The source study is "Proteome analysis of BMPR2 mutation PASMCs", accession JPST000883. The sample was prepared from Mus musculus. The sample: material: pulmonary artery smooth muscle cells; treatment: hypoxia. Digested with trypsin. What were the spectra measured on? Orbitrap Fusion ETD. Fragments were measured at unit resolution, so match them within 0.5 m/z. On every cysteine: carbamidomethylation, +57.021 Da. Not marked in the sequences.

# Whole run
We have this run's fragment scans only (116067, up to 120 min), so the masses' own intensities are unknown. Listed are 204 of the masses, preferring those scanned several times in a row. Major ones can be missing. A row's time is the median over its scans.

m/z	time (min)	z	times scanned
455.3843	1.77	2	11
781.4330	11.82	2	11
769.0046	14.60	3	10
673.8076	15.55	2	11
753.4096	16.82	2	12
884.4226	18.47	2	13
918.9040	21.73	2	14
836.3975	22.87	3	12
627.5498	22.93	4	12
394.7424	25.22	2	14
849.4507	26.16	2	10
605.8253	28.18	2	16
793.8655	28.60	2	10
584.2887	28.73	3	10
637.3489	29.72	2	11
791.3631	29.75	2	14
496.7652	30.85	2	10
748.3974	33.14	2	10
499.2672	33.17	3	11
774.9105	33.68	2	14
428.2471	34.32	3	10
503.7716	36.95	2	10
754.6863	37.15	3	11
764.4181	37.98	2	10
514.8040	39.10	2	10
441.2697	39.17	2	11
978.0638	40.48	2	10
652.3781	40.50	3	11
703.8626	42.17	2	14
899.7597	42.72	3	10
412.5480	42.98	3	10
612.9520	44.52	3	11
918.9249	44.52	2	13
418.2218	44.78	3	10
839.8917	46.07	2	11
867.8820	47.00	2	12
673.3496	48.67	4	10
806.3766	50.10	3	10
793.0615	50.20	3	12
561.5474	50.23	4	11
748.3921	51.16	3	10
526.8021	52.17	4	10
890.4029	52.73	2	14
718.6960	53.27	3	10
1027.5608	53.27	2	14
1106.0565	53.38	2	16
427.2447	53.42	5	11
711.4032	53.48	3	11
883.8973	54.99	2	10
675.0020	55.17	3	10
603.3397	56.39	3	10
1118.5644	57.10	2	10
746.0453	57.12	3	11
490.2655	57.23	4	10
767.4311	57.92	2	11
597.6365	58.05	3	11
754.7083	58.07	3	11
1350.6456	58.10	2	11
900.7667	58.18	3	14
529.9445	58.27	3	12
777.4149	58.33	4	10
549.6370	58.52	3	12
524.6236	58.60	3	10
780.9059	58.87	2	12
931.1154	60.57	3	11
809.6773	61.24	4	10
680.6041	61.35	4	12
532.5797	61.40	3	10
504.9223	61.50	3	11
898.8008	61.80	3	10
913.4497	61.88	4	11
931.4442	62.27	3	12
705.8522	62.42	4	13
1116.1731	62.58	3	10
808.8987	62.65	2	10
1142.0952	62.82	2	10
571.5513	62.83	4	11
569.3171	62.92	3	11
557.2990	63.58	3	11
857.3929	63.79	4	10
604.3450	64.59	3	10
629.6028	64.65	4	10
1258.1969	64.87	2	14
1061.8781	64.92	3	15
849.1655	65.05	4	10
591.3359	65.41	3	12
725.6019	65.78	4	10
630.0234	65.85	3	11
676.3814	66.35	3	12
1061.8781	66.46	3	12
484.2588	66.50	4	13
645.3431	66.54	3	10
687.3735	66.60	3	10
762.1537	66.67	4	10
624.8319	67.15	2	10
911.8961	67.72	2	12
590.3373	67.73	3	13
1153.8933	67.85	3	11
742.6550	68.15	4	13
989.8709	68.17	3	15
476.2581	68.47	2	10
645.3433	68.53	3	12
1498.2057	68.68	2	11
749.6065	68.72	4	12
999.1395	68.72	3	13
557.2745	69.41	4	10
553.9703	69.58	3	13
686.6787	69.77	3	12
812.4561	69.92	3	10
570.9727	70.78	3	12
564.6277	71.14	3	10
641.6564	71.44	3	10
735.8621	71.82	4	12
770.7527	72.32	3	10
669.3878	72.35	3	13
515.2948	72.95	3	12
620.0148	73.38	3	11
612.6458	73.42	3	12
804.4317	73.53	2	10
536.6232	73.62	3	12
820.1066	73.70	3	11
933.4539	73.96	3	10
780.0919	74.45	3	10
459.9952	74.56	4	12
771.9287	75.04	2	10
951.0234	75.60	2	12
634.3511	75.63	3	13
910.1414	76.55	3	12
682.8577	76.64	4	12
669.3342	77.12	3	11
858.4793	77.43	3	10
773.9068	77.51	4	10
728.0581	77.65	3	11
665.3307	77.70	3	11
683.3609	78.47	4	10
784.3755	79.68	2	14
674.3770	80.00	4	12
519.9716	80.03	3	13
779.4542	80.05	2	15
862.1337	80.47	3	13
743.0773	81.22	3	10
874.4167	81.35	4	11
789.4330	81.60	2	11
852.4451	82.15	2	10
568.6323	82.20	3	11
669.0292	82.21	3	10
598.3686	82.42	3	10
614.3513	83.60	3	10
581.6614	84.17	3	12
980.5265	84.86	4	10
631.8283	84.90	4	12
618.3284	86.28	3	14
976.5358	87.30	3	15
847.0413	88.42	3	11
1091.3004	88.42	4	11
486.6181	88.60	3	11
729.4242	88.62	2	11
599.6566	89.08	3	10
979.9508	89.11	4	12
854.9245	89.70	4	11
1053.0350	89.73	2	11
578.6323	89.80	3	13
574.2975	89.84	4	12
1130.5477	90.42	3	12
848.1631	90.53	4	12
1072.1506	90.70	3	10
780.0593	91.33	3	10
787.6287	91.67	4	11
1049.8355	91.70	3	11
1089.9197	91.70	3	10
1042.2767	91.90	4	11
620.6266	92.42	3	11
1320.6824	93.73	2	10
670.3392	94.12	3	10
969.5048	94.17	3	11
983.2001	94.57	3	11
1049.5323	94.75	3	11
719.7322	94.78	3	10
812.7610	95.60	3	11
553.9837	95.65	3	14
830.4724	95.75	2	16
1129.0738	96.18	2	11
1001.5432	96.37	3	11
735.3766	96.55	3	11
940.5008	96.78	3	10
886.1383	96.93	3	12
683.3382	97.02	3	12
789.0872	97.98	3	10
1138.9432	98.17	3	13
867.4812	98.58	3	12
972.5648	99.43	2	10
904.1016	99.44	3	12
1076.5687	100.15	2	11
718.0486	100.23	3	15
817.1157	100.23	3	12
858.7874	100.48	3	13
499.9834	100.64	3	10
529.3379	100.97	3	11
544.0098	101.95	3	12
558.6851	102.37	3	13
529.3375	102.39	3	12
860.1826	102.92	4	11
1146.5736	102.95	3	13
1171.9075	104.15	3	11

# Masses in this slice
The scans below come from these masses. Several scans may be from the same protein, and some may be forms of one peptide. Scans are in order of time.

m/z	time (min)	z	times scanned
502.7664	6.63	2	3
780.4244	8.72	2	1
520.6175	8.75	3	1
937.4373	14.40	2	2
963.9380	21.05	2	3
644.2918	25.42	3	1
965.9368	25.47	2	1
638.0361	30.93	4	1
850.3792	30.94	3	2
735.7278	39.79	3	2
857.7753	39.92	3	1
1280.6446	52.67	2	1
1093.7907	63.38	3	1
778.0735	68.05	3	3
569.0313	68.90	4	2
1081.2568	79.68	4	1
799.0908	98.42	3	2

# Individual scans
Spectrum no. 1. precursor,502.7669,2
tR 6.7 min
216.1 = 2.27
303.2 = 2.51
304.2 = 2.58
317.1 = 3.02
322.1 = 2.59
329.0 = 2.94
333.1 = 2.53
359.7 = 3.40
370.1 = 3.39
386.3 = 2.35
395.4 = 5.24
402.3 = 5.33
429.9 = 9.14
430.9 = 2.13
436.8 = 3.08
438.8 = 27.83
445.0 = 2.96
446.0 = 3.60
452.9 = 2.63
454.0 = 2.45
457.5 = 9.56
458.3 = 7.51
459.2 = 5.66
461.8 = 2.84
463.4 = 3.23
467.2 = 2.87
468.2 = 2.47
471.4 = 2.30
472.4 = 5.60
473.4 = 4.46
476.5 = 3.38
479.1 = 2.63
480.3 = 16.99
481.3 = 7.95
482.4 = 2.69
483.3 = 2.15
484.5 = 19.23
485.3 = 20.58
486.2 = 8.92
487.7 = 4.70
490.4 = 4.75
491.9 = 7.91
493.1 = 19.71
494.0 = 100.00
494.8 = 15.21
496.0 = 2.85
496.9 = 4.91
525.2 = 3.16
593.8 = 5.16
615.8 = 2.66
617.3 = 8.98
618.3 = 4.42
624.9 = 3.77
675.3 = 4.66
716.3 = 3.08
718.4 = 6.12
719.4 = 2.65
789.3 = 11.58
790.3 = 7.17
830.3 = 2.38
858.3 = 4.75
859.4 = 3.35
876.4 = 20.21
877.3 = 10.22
Fragment matches: 494.0 = prec-18^2; 438.8 = y8^2; 876.4 = y8; 480.3 = y4; 789.3 = y7; 877.3 = y8 13C; 429.9 = y8-18^2; 617.3 = y5; 790.3 = y7 13C; 718.4 = y6; 618.3 = y5 13C; 525.2 = b5; 719.4 = y6 13C; 333.1 = y3; 830.3 = b8; 216.1 = b2
Top hit: KSATHFTGR (prob. 99%)
From: NAD(P)H-hydrate epimerase (Naxe, Q8K4Z3)

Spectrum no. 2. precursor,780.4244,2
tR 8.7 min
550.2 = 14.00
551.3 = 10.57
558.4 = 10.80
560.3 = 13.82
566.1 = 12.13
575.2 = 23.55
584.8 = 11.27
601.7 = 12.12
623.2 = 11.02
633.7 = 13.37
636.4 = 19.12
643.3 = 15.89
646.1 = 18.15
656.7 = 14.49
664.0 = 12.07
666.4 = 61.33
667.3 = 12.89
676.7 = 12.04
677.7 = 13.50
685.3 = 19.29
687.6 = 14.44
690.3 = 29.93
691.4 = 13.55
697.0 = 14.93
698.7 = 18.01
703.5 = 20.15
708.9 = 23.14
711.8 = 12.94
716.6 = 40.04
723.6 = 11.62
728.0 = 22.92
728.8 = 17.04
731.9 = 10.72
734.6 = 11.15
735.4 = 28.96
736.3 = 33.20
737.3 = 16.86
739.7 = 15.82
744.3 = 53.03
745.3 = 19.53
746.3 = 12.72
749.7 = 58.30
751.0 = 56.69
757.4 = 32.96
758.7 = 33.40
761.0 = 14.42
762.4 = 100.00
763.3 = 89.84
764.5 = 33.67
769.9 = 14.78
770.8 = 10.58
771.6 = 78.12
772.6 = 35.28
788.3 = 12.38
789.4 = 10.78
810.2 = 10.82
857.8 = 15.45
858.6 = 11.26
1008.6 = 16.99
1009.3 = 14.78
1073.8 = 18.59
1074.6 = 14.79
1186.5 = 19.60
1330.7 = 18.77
Fragment matches: 771.6 = prec-18^2; 744.3 = b6; 575.2 = y5; 703.5 = y6; 745.3 = b6 13C; 1330.7 = y11
Top hit: TQEKEQIKSLNNK (prob. 98%)
From: Keratin, type II cytoskeletal 8 (Krt8, P11679) (or a close relative)

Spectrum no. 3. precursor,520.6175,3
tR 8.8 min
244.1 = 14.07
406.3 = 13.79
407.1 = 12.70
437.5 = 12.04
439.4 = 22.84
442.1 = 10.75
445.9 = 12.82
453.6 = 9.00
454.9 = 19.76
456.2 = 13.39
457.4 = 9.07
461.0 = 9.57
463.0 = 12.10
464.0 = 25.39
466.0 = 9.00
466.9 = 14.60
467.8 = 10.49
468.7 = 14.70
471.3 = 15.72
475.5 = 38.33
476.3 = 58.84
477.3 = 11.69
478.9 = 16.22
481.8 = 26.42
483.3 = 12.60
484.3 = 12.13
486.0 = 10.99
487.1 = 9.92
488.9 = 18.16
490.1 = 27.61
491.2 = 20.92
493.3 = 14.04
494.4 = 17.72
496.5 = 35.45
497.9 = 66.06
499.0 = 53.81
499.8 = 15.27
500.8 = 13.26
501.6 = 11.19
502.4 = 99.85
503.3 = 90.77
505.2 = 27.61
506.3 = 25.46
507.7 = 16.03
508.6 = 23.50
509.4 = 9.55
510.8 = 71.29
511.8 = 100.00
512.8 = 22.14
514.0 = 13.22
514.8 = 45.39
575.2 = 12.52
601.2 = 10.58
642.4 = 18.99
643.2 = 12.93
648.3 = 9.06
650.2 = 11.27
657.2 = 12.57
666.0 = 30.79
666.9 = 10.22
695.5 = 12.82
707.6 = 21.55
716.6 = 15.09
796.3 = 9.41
Fragment matches: 514.8 = prec-18^3; 666.0 = y11^2; 707.6 = b12^2; 244.1 = b4^2 or y2-17; 493.3 = b8^2; 575.2 = y5
Top hit: TQEKEQIKSLNNK (prob. 90%)
From: Keratin, type II cytoskeletal 8 (Krt8, P11679) (or a close relative)

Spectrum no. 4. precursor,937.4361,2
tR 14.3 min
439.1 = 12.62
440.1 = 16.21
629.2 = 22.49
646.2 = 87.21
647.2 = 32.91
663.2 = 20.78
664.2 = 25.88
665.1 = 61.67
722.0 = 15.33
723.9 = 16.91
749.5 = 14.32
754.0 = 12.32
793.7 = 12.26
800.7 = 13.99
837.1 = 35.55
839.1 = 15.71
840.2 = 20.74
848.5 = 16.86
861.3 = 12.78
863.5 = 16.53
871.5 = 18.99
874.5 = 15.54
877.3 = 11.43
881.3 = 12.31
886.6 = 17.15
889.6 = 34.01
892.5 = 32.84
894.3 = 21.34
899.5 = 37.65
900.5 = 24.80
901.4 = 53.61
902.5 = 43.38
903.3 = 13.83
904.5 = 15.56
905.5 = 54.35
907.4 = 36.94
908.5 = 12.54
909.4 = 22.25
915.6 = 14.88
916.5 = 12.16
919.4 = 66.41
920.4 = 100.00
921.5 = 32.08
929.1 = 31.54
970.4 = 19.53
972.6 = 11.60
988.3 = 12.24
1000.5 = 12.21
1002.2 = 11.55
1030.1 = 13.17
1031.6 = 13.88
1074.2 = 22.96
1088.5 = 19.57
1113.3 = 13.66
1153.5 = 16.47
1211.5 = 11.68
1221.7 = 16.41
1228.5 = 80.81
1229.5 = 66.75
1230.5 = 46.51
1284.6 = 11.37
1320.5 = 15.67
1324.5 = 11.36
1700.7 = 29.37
Fragment matches: 646.2 = y5; 1228.5 = b10; 1229.5 = b10 13C; 647.2 = y5 13C; 629.2 = y5-17; 871.5 = b7; 1221.7 = y10; 1320.5 = y11; 874.5 = y7; 1113.3 = b9; 1000.5 = b8; 1211.5 = b10-17; 1324.5 = b11-18
Top hit: MREHVMSEIDNNKDR (prob. 99%)
From: Nucleobindin-2 (Nucb2, P81117)

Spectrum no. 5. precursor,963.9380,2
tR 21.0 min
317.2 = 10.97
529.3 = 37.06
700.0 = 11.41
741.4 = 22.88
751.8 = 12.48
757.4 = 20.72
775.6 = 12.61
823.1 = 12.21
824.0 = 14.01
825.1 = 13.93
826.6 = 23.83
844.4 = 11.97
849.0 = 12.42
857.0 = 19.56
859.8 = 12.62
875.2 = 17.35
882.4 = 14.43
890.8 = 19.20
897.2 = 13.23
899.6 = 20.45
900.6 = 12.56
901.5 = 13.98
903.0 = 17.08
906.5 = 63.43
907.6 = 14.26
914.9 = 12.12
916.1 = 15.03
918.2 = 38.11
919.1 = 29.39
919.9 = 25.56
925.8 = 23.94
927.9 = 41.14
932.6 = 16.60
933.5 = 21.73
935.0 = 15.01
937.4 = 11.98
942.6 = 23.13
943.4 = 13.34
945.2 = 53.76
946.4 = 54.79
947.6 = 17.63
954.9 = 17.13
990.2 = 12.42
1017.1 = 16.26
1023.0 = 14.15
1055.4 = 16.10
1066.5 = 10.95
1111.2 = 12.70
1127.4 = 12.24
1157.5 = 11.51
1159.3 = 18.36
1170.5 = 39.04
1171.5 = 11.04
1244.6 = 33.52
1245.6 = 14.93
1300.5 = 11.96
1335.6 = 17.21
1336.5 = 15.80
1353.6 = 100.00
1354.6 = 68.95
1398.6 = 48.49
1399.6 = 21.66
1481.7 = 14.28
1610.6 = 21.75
Fragment matches: 1353.6 = y12; 1354.6 = y12 13C; 906.5 = y16^2; 1398.6 = b12; 1170.5 = b10; 529.3 = y5; 826.6 = y15^2; 741.4 = y13^2; 1610.6 = b14; 1399.6 = b12 13C; 757.4 = y7; 1335.6 = y12-18; 954.9 = prec-18^2; 1055.4 = b9; 1336.5 = y12-18 13C; 1481.7 = y13; 700.0 = b12^2; 1171.5 = b10 13C; 317.2 = y3
Top hit: DCAVKPCHSDEVPDGIK (prob. 99%)
From: ERO1-like protein alpha (Ero1a, Q8R180)

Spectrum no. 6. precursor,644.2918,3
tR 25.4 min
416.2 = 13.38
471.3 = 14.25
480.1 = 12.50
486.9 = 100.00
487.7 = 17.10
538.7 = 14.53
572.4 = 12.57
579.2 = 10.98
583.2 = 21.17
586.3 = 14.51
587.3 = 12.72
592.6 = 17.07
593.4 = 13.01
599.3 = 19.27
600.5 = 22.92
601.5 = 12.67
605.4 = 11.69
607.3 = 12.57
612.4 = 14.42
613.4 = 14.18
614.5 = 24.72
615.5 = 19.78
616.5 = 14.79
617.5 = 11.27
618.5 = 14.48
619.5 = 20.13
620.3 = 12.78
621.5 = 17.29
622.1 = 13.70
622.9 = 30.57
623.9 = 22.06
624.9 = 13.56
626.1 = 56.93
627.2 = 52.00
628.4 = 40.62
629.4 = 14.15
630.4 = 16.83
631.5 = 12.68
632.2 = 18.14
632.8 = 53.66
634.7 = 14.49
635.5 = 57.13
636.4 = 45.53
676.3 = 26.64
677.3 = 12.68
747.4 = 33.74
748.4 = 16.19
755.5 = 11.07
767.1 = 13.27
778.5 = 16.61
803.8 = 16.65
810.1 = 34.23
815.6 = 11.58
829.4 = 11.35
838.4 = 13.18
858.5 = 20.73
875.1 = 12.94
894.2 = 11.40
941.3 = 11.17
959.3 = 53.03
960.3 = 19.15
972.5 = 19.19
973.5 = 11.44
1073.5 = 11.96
Fragment matches: 486.9 = y9^2; 959.3 = b9; 747.4 = y7; 676.3 = y6; 858.5 = y15^2; 619.5 = y5 or b12-18^2; 972.5 = y9; 960.3 = b9 13C; 778.5 = y14^2; 748.4 = y7 13C; 677.3 = y6 13C; 480.1 = b9^2; 1073.5 = y10; 973.5 = y9 13C; 941.3 = b9-18
Top hit: SGACEEHSTPQAGEVMLK (prob. 99%)
From: Copper-transporting ATPase 1 (Atp7a, Q64430)

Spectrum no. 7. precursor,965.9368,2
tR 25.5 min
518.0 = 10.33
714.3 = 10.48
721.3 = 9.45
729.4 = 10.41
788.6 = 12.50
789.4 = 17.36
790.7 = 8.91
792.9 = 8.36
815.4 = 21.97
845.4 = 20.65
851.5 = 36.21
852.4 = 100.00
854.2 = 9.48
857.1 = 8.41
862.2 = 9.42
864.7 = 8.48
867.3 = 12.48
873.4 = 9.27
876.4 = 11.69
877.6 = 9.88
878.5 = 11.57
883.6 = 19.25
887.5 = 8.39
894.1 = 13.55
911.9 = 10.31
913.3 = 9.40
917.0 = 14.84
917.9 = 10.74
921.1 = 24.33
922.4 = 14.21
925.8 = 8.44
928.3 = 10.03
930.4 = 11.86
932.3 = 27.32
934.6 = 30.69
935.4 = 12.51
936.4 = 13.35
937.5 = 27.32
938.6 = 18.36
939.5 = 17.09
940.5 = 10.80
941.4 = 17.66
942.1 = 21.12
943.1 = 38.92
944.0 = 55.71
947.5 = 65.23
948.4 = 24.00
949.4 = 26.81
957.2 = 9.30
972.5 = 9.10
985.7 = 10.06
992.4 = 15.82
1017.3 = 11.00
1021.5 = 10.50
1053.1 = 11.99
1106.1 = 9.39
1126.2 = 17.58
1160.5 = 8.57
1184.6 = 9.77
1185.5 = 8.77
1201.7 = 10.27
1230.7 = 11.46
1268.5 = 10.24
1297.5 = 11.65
Fragment matches: 941.4 = b9-18; 894.1 = y16^2; 1297.5 = y12; 729.4 = y7-18; 1184.6 = b11; 957.2 = prec-18^2; 972.5 = y9; 1185.5 = b11 13C; 1160.5 = y11
Top hit: SGACEEHSTPQAGEVMLK (prob. 90%)
From: Copper-transporting ATPase 1 (Atp7a, Q64430)

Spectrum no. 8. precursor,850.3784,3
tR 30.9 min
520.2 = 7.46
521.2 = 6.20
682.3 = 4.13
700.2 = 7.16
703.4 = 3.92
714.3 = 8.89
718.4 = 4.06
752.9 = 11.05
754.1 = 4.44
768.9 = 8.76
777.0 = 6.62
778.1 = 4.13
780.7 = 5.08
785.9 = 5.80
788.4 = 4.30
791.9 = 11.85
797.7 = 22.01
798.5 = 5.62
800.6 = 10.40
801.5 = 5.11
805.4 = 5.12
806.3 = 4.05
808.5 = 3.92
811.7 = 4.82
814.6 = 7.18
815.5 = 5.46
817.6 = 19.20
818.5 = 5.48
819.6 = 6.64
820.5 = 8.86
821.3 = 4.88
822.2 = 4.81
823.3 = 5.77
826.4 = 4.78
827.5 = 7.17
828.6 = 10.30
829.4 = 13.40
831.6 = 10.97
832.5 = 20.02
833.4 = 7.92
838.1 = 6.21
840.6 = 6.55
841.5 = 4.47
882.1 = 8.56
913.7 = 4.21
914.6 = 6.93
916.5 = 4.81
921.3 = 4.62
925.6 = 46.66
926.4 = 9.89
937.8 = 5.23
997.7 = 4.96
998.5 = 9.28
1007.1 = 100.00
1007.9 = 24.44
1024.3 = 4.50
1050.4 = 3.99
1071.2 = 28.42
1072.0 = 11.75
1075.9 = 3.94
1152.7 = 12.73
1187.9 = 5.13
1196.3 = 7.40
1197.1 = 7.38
Fragment matches: 1007.1 = y16^2; 925.6 = y15^2; 1071.2 = y17^2; 797.7 = y19^3; 817.6 = y13^2; 1152.7 = y18^2; 752.9 = y12^2; 768.9 = y18^3; 882.1 = y14^2; 520.2 = b5-17; 1196.3 = y19^2; 700.2 = b6; 921.3 = y7; 1050.4 = y8
Top hit: SASYKYSEEANRIEECEQAER (prob. 99%)
From: ERO1-like protein alpha (Ero1a, Q8R180)

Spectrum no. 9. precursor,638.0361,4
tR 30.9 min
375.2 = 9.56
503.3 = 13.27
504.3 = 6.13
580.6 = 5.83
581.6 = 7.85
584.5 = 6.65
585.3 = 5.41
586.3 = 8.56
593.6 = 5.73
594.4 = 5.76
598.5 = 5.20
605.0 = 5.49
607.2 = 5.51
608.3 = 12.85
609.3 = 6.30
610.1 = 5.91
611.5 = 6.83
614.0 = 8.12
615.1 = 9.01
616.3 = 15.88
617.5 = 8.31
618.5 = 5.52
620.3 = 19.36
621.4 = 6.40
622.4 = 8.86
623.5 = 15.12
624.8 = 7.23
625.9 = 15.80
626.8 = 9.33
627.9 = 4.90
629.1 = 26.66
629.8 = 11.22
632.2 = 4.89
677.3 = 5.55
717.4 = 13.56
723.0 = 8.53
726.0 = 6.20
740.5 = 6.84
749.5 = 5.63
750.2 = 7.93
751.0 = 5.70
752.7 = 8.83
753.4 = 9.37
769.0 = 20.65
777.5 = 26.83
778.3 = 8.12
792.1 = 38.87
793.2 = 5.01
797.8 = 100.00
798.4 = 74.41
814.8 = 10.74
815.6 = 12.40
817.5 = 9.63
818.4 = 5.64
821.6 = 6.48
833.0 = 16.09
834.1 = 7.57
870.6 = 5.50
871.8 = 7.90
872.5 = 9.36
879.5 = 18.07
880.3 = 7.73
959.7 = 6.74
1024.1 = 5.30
Same neutral mass as scan 8, in a different charge state and at about the same time. The peaks in common include that scan's y12^2, y13^2, y18^3 and y19^3.
Fragment matches: 797.8 = y19^3; 792.1 = y6; 769.0 = y18^3; 879.5 = b15^2; 717.4 = y11^2; 503.3 = y4; 814.8 = b14^2; 817.5 = y13^2; 375.2 = y3; 752.7 = y12^2; 1024.1 = b17^2; 793.2 = y6 13C; 632.2 = y5
Top hit: SASYKYSEEANRIEECEQAER (prob. 99%)
From: ERO1-like protein alpha (Ero1a, Q8R180)

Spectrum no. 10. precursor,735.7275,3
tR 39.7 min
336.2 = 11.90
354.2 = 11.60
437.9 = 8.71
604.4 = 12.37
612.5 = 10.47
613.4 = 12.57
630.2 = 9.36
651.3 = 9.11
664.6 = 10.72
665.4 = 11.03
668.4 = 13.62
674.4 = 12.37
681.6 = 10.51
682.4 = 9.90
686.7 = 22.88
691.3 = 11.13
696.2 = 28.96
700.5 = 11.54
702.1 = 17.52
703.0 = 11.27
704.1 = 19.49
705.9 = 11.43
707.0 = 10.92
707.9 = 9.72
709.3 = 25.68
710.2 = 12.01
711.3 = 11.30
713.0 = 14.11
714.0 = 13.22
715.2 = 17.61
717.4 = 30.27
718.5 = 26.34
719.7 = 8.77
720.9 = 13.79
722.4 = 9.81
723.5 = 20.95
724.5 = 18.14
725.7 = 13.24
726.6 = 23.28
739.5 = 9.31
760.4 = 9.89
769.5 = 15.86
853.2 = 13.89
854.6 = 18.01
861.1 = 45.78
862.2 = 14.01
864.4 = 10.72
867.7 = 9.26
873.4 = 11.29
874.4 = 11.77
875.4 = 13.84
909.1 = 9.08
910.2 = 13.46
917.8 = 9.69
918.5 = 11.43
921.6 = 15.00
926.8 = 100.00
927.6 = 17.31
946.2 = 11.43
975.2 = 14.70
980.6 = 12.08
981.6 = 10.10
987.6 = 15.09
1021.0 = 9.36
Fragment matches: 926.8 = b18^2; 769.5 = y15^2; 975.2 = b19^2; 668.4 = b6; 613.4 = y11^2; 980.6 = b10; 354.2 = y3; 918.5 = y18^2; 630.2 = y5; 739.5 = b7
Top hit: KLQQGIAPSGPAGELKFEPHT (prob. 99%)
From: Nucleobindin-2 (Nucb2, P81117)

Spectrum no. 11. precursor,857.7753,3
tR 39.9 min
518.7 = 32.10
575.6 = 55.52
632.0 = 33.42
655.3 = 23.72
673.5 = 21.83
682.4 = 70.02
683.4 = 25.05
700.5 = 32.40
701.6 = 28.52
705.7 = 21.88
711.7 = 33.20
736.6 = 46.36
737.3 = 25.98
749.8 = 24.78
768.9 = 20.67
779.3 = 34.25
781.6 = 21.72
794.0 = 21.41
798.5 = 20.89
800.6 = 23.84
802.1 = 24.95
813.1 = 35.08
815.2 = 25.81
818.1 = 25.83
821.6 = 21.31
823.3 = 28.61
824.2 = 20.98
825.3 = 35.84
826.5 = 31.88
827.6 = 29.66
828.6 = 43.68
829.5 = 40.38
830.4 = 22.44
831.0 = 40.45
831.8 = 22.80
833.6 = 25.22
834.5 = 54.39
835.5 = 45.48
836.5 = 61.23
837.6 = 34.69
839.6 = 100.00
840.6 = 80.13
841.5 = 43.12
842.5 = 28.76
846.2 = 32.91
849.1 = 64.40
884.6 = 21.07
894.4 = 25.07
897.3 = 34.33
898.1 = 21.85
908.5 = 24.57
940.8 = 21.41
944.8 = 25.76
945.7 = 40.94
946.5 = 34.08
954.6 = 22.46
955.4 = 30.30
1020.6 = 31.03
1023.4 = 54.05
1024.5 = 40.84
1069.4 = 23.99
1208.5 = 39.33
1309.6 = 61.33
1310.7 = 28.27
Fragment matches: nothing assigned
Top hit: not identified

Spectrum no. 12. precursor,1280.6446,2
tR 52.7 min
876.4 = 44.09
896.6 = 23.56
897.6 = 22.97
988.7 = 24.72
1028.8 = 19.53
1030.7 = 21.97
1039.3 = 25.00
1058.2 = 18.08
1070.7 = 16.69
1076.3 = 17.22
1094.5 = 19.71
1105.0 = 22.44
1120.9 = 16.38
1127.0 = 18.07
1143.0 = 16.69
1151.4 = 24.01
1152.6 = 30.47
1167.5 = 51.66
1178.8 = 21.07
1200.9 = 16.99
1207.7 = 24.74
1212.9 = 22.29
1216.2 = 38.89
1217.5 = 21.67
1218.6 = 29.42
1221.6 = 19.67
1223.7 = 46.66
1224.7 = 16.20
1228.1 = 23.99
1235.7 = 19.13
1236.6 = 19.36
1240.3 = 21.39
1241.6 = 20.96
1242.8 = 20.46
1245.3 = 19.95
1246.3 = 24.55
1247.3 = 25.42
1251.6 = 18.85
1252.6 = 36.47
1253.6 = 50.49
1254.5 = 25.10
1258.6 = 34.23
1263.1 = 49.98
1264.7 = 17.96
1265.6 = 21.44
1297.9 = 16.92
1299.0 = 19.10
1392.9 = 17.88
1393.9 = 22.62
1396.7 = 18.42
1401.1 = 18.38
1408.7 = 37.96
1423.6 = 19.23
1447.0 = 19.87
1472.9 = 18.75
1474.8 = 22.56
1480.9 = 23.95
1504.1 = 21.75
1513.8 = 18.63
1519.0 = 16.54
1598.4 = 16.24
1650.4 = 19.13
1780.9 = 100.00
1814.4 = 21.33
Fragment matches: 1167.5 = b10; 876.4 = b8; 1408.7 = b12; 1039.3 = b9; 988.7 = y9; 1151.4 = y10; 1392.9 = y12
Top hit: SRAEAETMYQIKYEELQTLAGK at M+1 (prob. 60%)
From: Keratin, type II cytoskeletal 8 (Krt8, P11679) (or a close relative), if the peptide is right

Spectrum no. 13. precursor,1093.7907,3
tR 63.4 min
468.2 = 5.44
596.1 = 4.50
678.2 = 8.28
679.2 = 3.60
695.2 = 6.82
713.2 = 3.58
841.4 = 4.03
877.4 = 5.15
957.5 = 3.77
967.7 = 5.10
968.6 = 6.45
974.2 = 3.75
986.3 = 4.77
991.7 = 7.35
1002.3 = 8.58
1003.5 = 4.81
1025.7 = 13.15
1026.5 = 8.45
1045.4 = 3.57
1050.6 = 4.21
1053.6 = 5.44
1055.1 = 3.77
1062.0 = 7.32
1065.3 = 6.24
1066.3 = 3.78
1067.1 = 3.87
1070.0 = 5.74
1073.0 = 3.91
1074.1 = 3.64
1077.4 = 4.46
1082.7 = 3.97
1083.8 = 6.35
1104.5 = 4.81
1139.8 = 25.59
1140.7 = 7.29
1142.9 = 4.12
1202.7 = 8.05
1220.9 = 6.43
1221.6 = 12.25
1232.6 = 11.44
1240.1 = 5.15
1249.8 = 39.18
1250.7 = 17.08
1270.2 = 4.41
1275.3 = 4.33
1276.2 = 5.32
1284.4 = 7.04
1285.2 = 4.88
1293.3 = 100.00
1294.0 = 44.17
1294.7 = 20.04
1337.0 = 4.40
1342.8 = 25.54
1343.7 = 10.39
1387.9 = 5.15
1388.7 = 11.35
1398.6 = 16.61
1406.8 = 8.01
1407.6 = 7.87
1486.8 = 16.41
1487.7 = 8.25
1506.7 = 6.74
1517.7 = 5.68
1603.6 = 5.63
Fragment matches: 1293.3 = y21^2; 1249.8 = y20^2; 1139.8 = y18^2; 1342.8 = y22^2; 1398.6 = y11; 1486.8 = y24^2; 1025.7 = y16^2; 1002.3 = b8; 678.2 = b5-17 or y16-18^3; 1406.8 = y23^2; 695.2 = b5; 468.2 = b3; 1003.5 = b8 13C; 596.1 = b4; 841.4 = y6; 713.2 = y5
Top hit: CFCQVSGYLDDCTCDVETIDKFNNYR (prob. 99%)
From: ERO1-like protein alpha (Ero1a, Q8R180)

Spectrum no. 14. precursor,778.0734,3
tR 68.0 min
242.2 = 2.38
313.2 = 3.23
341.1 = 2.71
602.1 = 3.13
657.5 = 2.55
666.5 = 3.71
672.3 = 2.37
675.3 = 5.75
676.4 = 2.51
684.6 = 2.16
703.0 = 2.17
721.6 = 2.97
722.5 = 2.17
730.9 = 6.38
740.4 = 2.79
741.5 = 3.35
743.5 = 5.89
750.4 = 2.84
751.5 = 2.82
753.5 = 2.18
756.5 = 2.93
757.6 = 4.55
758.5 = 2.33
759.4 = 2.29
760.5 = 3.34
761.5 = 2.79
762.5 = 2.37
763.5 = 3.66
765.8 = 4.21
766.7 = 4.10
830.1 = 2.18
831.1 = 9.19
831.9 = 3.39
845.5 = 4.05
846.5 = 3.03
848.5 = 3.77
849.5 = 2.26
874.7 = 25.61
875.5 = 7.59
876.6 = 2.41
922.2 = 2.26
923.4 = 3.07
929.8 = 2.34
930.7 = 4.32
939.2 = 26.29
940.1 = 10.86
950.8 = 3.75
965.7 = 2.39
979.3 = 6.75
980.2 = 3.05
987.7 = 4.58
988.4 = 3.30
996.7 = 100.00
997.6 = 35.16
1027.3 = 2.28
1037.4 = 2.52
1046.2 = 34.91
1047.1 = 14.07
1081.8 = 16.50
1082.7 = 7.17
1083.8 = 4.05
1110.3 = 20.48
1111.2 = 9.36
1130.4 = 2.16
Fragment matches: 996.7 = y17^2; 1046.2 = y18^2; 939.2 = y16^2; 874.7 = y15^2; 1110.3 = y20^2; 1081.8 = y19^2; 831.1 = y14^2; 730.9 = y12^2; 675.3 = y5; 845.5 = y7; 666.5 = y11^2; 602.1 = y10^2; 756.5 = y6-18; 341.1 = b4; 676.4 = y5 13C; 242.2 = b3; 672.3 = b7; 1130.4 = b11
Top hit: LGAVDESLSEETQKAVLQWTK (prob. 99%)
From: ERO1-like protein alpha (Ero1a, Q8R180)

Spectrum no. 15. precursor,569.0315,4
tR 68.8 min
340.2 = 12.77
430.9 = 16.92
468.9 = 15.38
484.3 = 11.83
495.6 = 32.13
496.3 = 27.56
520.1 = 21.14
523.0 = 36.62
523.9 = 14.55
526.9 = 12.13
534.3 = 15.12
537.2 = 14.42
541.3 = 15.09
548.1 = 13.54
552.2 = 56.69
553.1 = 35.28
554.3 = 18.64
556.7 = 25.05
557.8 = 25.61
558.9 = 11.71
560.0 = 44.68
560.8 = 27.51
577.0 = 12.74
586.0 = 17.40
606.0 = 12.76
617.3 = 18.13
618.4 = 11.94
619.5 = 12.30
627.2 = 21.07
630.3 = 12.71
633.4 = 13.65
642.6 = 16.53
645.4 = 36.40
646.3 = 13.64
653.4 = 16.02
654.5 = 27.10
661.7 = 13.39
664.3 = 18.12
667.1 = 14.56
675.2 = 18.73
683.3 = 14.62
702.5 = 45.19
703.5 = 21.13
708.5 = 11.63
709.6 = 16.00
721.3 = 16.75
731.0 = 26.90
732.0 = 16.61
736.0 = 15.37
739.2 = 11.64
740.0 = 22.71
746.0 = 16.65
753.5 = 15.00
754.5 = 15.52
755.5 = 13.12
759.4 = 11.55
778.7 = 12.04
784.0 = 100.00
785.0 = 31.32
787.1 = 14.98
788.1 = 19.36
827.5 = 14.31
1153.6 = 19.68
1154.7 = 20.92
Fragment matches: 784.0 = y12^2; 552.2 = y9^2; 702.5 = y11^2; 523.0 = y12^3; 645.4 = y10^2; 586.0 = b9^2; 642.6 = b10^2
Top hit: SKENTFYNWLEGLCVEKR (prob. 90%)
From: ERO1-like protein alpha (Ero1a, Q8R180)

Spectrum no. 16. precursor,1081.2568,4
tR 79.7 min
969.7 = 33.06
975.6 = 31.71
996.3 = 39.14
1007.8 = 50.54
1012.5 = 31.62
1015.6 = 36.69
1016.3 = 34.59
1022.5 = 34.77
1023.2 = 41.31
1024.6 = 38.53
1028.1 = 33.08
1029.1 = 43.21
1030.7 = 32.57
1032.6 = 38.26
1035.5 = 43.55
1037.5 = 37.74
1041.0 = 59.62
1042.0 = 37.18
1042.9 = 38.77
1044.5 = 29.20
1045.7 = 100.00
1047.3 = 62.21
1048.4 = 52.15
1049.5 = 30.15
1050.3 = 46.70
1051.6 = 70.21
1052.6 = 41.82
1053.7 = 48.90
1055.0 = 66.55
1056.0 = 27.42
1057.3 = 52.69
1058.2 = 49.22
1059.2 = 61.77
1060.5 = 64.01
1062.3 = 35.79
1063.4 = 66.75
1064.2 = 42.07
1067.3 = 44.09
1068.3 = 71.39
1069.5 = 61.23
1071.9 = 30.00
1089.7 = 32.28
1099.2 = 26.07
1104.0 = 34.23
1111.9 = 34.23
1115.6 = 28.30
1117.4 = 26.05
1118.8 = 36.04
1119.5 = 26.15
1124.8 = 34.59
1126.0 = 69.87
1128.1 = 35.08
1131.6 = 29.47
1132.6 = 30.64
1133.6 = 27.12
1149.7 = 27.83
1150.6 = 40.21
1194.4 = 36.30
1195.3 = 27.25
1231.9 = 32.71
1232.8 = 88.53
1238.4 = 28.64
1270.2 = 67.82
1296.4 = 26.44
Fragment matches: 1060.5 = b18^2; 969.7 = y8; 1044.5 = y18^2; 1296.4 = b22^2
Top hit: AVLQWTKHDDSSDSFCEIDDIQSPDAEYVDLLLNPER at M+1 (prob. 30%)
From: ERO1-like protein alpha (Ero1a, Q8R180), if the peptide is right

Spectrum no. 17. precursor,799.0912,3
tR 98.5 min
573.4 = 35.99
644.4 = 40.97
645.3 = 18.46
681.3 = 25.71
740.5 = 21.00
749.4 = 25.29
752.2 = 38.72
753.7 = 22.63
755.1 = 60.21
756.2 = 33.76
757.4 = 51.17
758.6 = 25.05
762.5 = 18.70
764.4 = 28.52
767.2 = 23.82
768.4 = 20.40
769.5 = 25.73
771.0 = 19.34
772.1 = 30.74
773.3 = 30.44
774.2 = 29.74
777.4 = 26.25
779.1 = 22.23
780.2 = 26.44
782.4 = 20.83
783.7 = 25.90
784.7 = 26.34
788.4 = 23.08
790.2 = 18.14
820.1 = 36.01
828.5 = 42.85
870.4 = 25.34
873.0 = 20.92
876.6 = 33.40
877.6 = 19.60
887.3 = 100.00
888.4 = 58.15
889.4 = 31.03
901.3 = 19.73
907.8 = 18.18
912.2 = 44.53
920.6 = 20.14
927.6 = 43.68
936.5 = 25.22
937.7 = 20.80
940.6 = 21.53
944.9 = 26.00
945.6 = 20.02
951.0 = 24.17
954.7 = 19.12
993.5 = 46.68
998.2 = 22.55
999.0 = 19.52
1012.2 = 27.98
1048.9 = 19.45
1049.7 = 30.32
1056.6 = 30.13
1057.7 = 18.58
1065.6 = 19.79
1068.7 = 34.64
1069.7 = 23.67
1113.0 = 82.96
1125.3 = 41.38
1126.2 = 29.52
Fragment matches: 1125.3 = b20^2; 1068.7 = y9; 1056.6 = b19^2; 1069.7 = y9 13C; 940.6 = y8
Top hit: ADIEEIRSGRLSQELDLVSHK (prob. 90%)
From: Nucleobindin-2 (Nucb2, P81117)

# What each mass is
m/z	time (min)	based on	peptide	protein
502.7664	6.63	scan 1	KSATHFTGR	Naxe
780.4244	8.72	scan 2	TQEKEQIKSLNNK	Krt8 (or a close relative)
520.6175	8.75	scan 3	TQEKEQIKSLNNK	Krt8 (or a close relative)
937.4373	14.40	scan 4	MREHVMSEIDNNKDR	Nucb2
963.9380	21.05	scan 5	DCAVKPCHSDEVPDGIK	Ero1a
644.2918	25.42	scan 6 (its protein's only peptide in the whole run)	SGACEEHSTPQAGEVMLK	Atp7a (rests on one peptide)
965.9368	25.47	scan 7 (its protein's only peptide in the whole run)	SGACEEHSTPQAGEVMLK	Atp7a (rests on one peptide)
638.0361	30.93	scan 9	SASYKYSEEANRIEECEQAER	Ero1a
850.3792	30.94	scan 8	SASYKYSEEANRIEECEQAER	Ero1a
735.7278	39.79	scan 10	KLQQGIAPSGPAGELKFEPHT	Nucb2
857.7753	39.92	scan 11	unassigned	-
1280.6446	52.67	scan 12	SRAEAETMYQIKYEELQTLAGK at M+1 (uncertain)	Krt8 (or a close relative), if the peptide is right
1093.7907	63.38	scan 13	CFCQVSGYLDDCTCDVETIDKFNNYR	Ero1a
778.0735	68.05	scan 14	LGAVDESLSEETQKAVLQWTK	Ero1a
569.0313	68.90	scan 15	SKENTFYNWLEGLCVEKR	Ero1a
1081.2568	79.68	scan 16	AVLQWTKHDDSSDSFCEIDDIQSPDAEYVDLLLNPER at M+1 (only a guess)	Ero1a, if the peptide is right
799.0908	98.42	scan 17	ADIEEIRSGRLSQELDLVSHK	Nucb2

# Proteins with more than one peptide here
- Scans 4, 10 and 17: 3 peptides of Nucleobindin-2 (Nucb2, P81117). These scans cover residues 78-98, 297-311 and 400-420 of its 420 residues.
- Scans 5, 8, 9, 13, 14 and 15: 5 peptides of ERO1-like protein alpha (Ero1a, Q8R180). These scans cover residues 35-60, 98-156 and 224-241 of its 464 residues. Scan 16 may belong here too.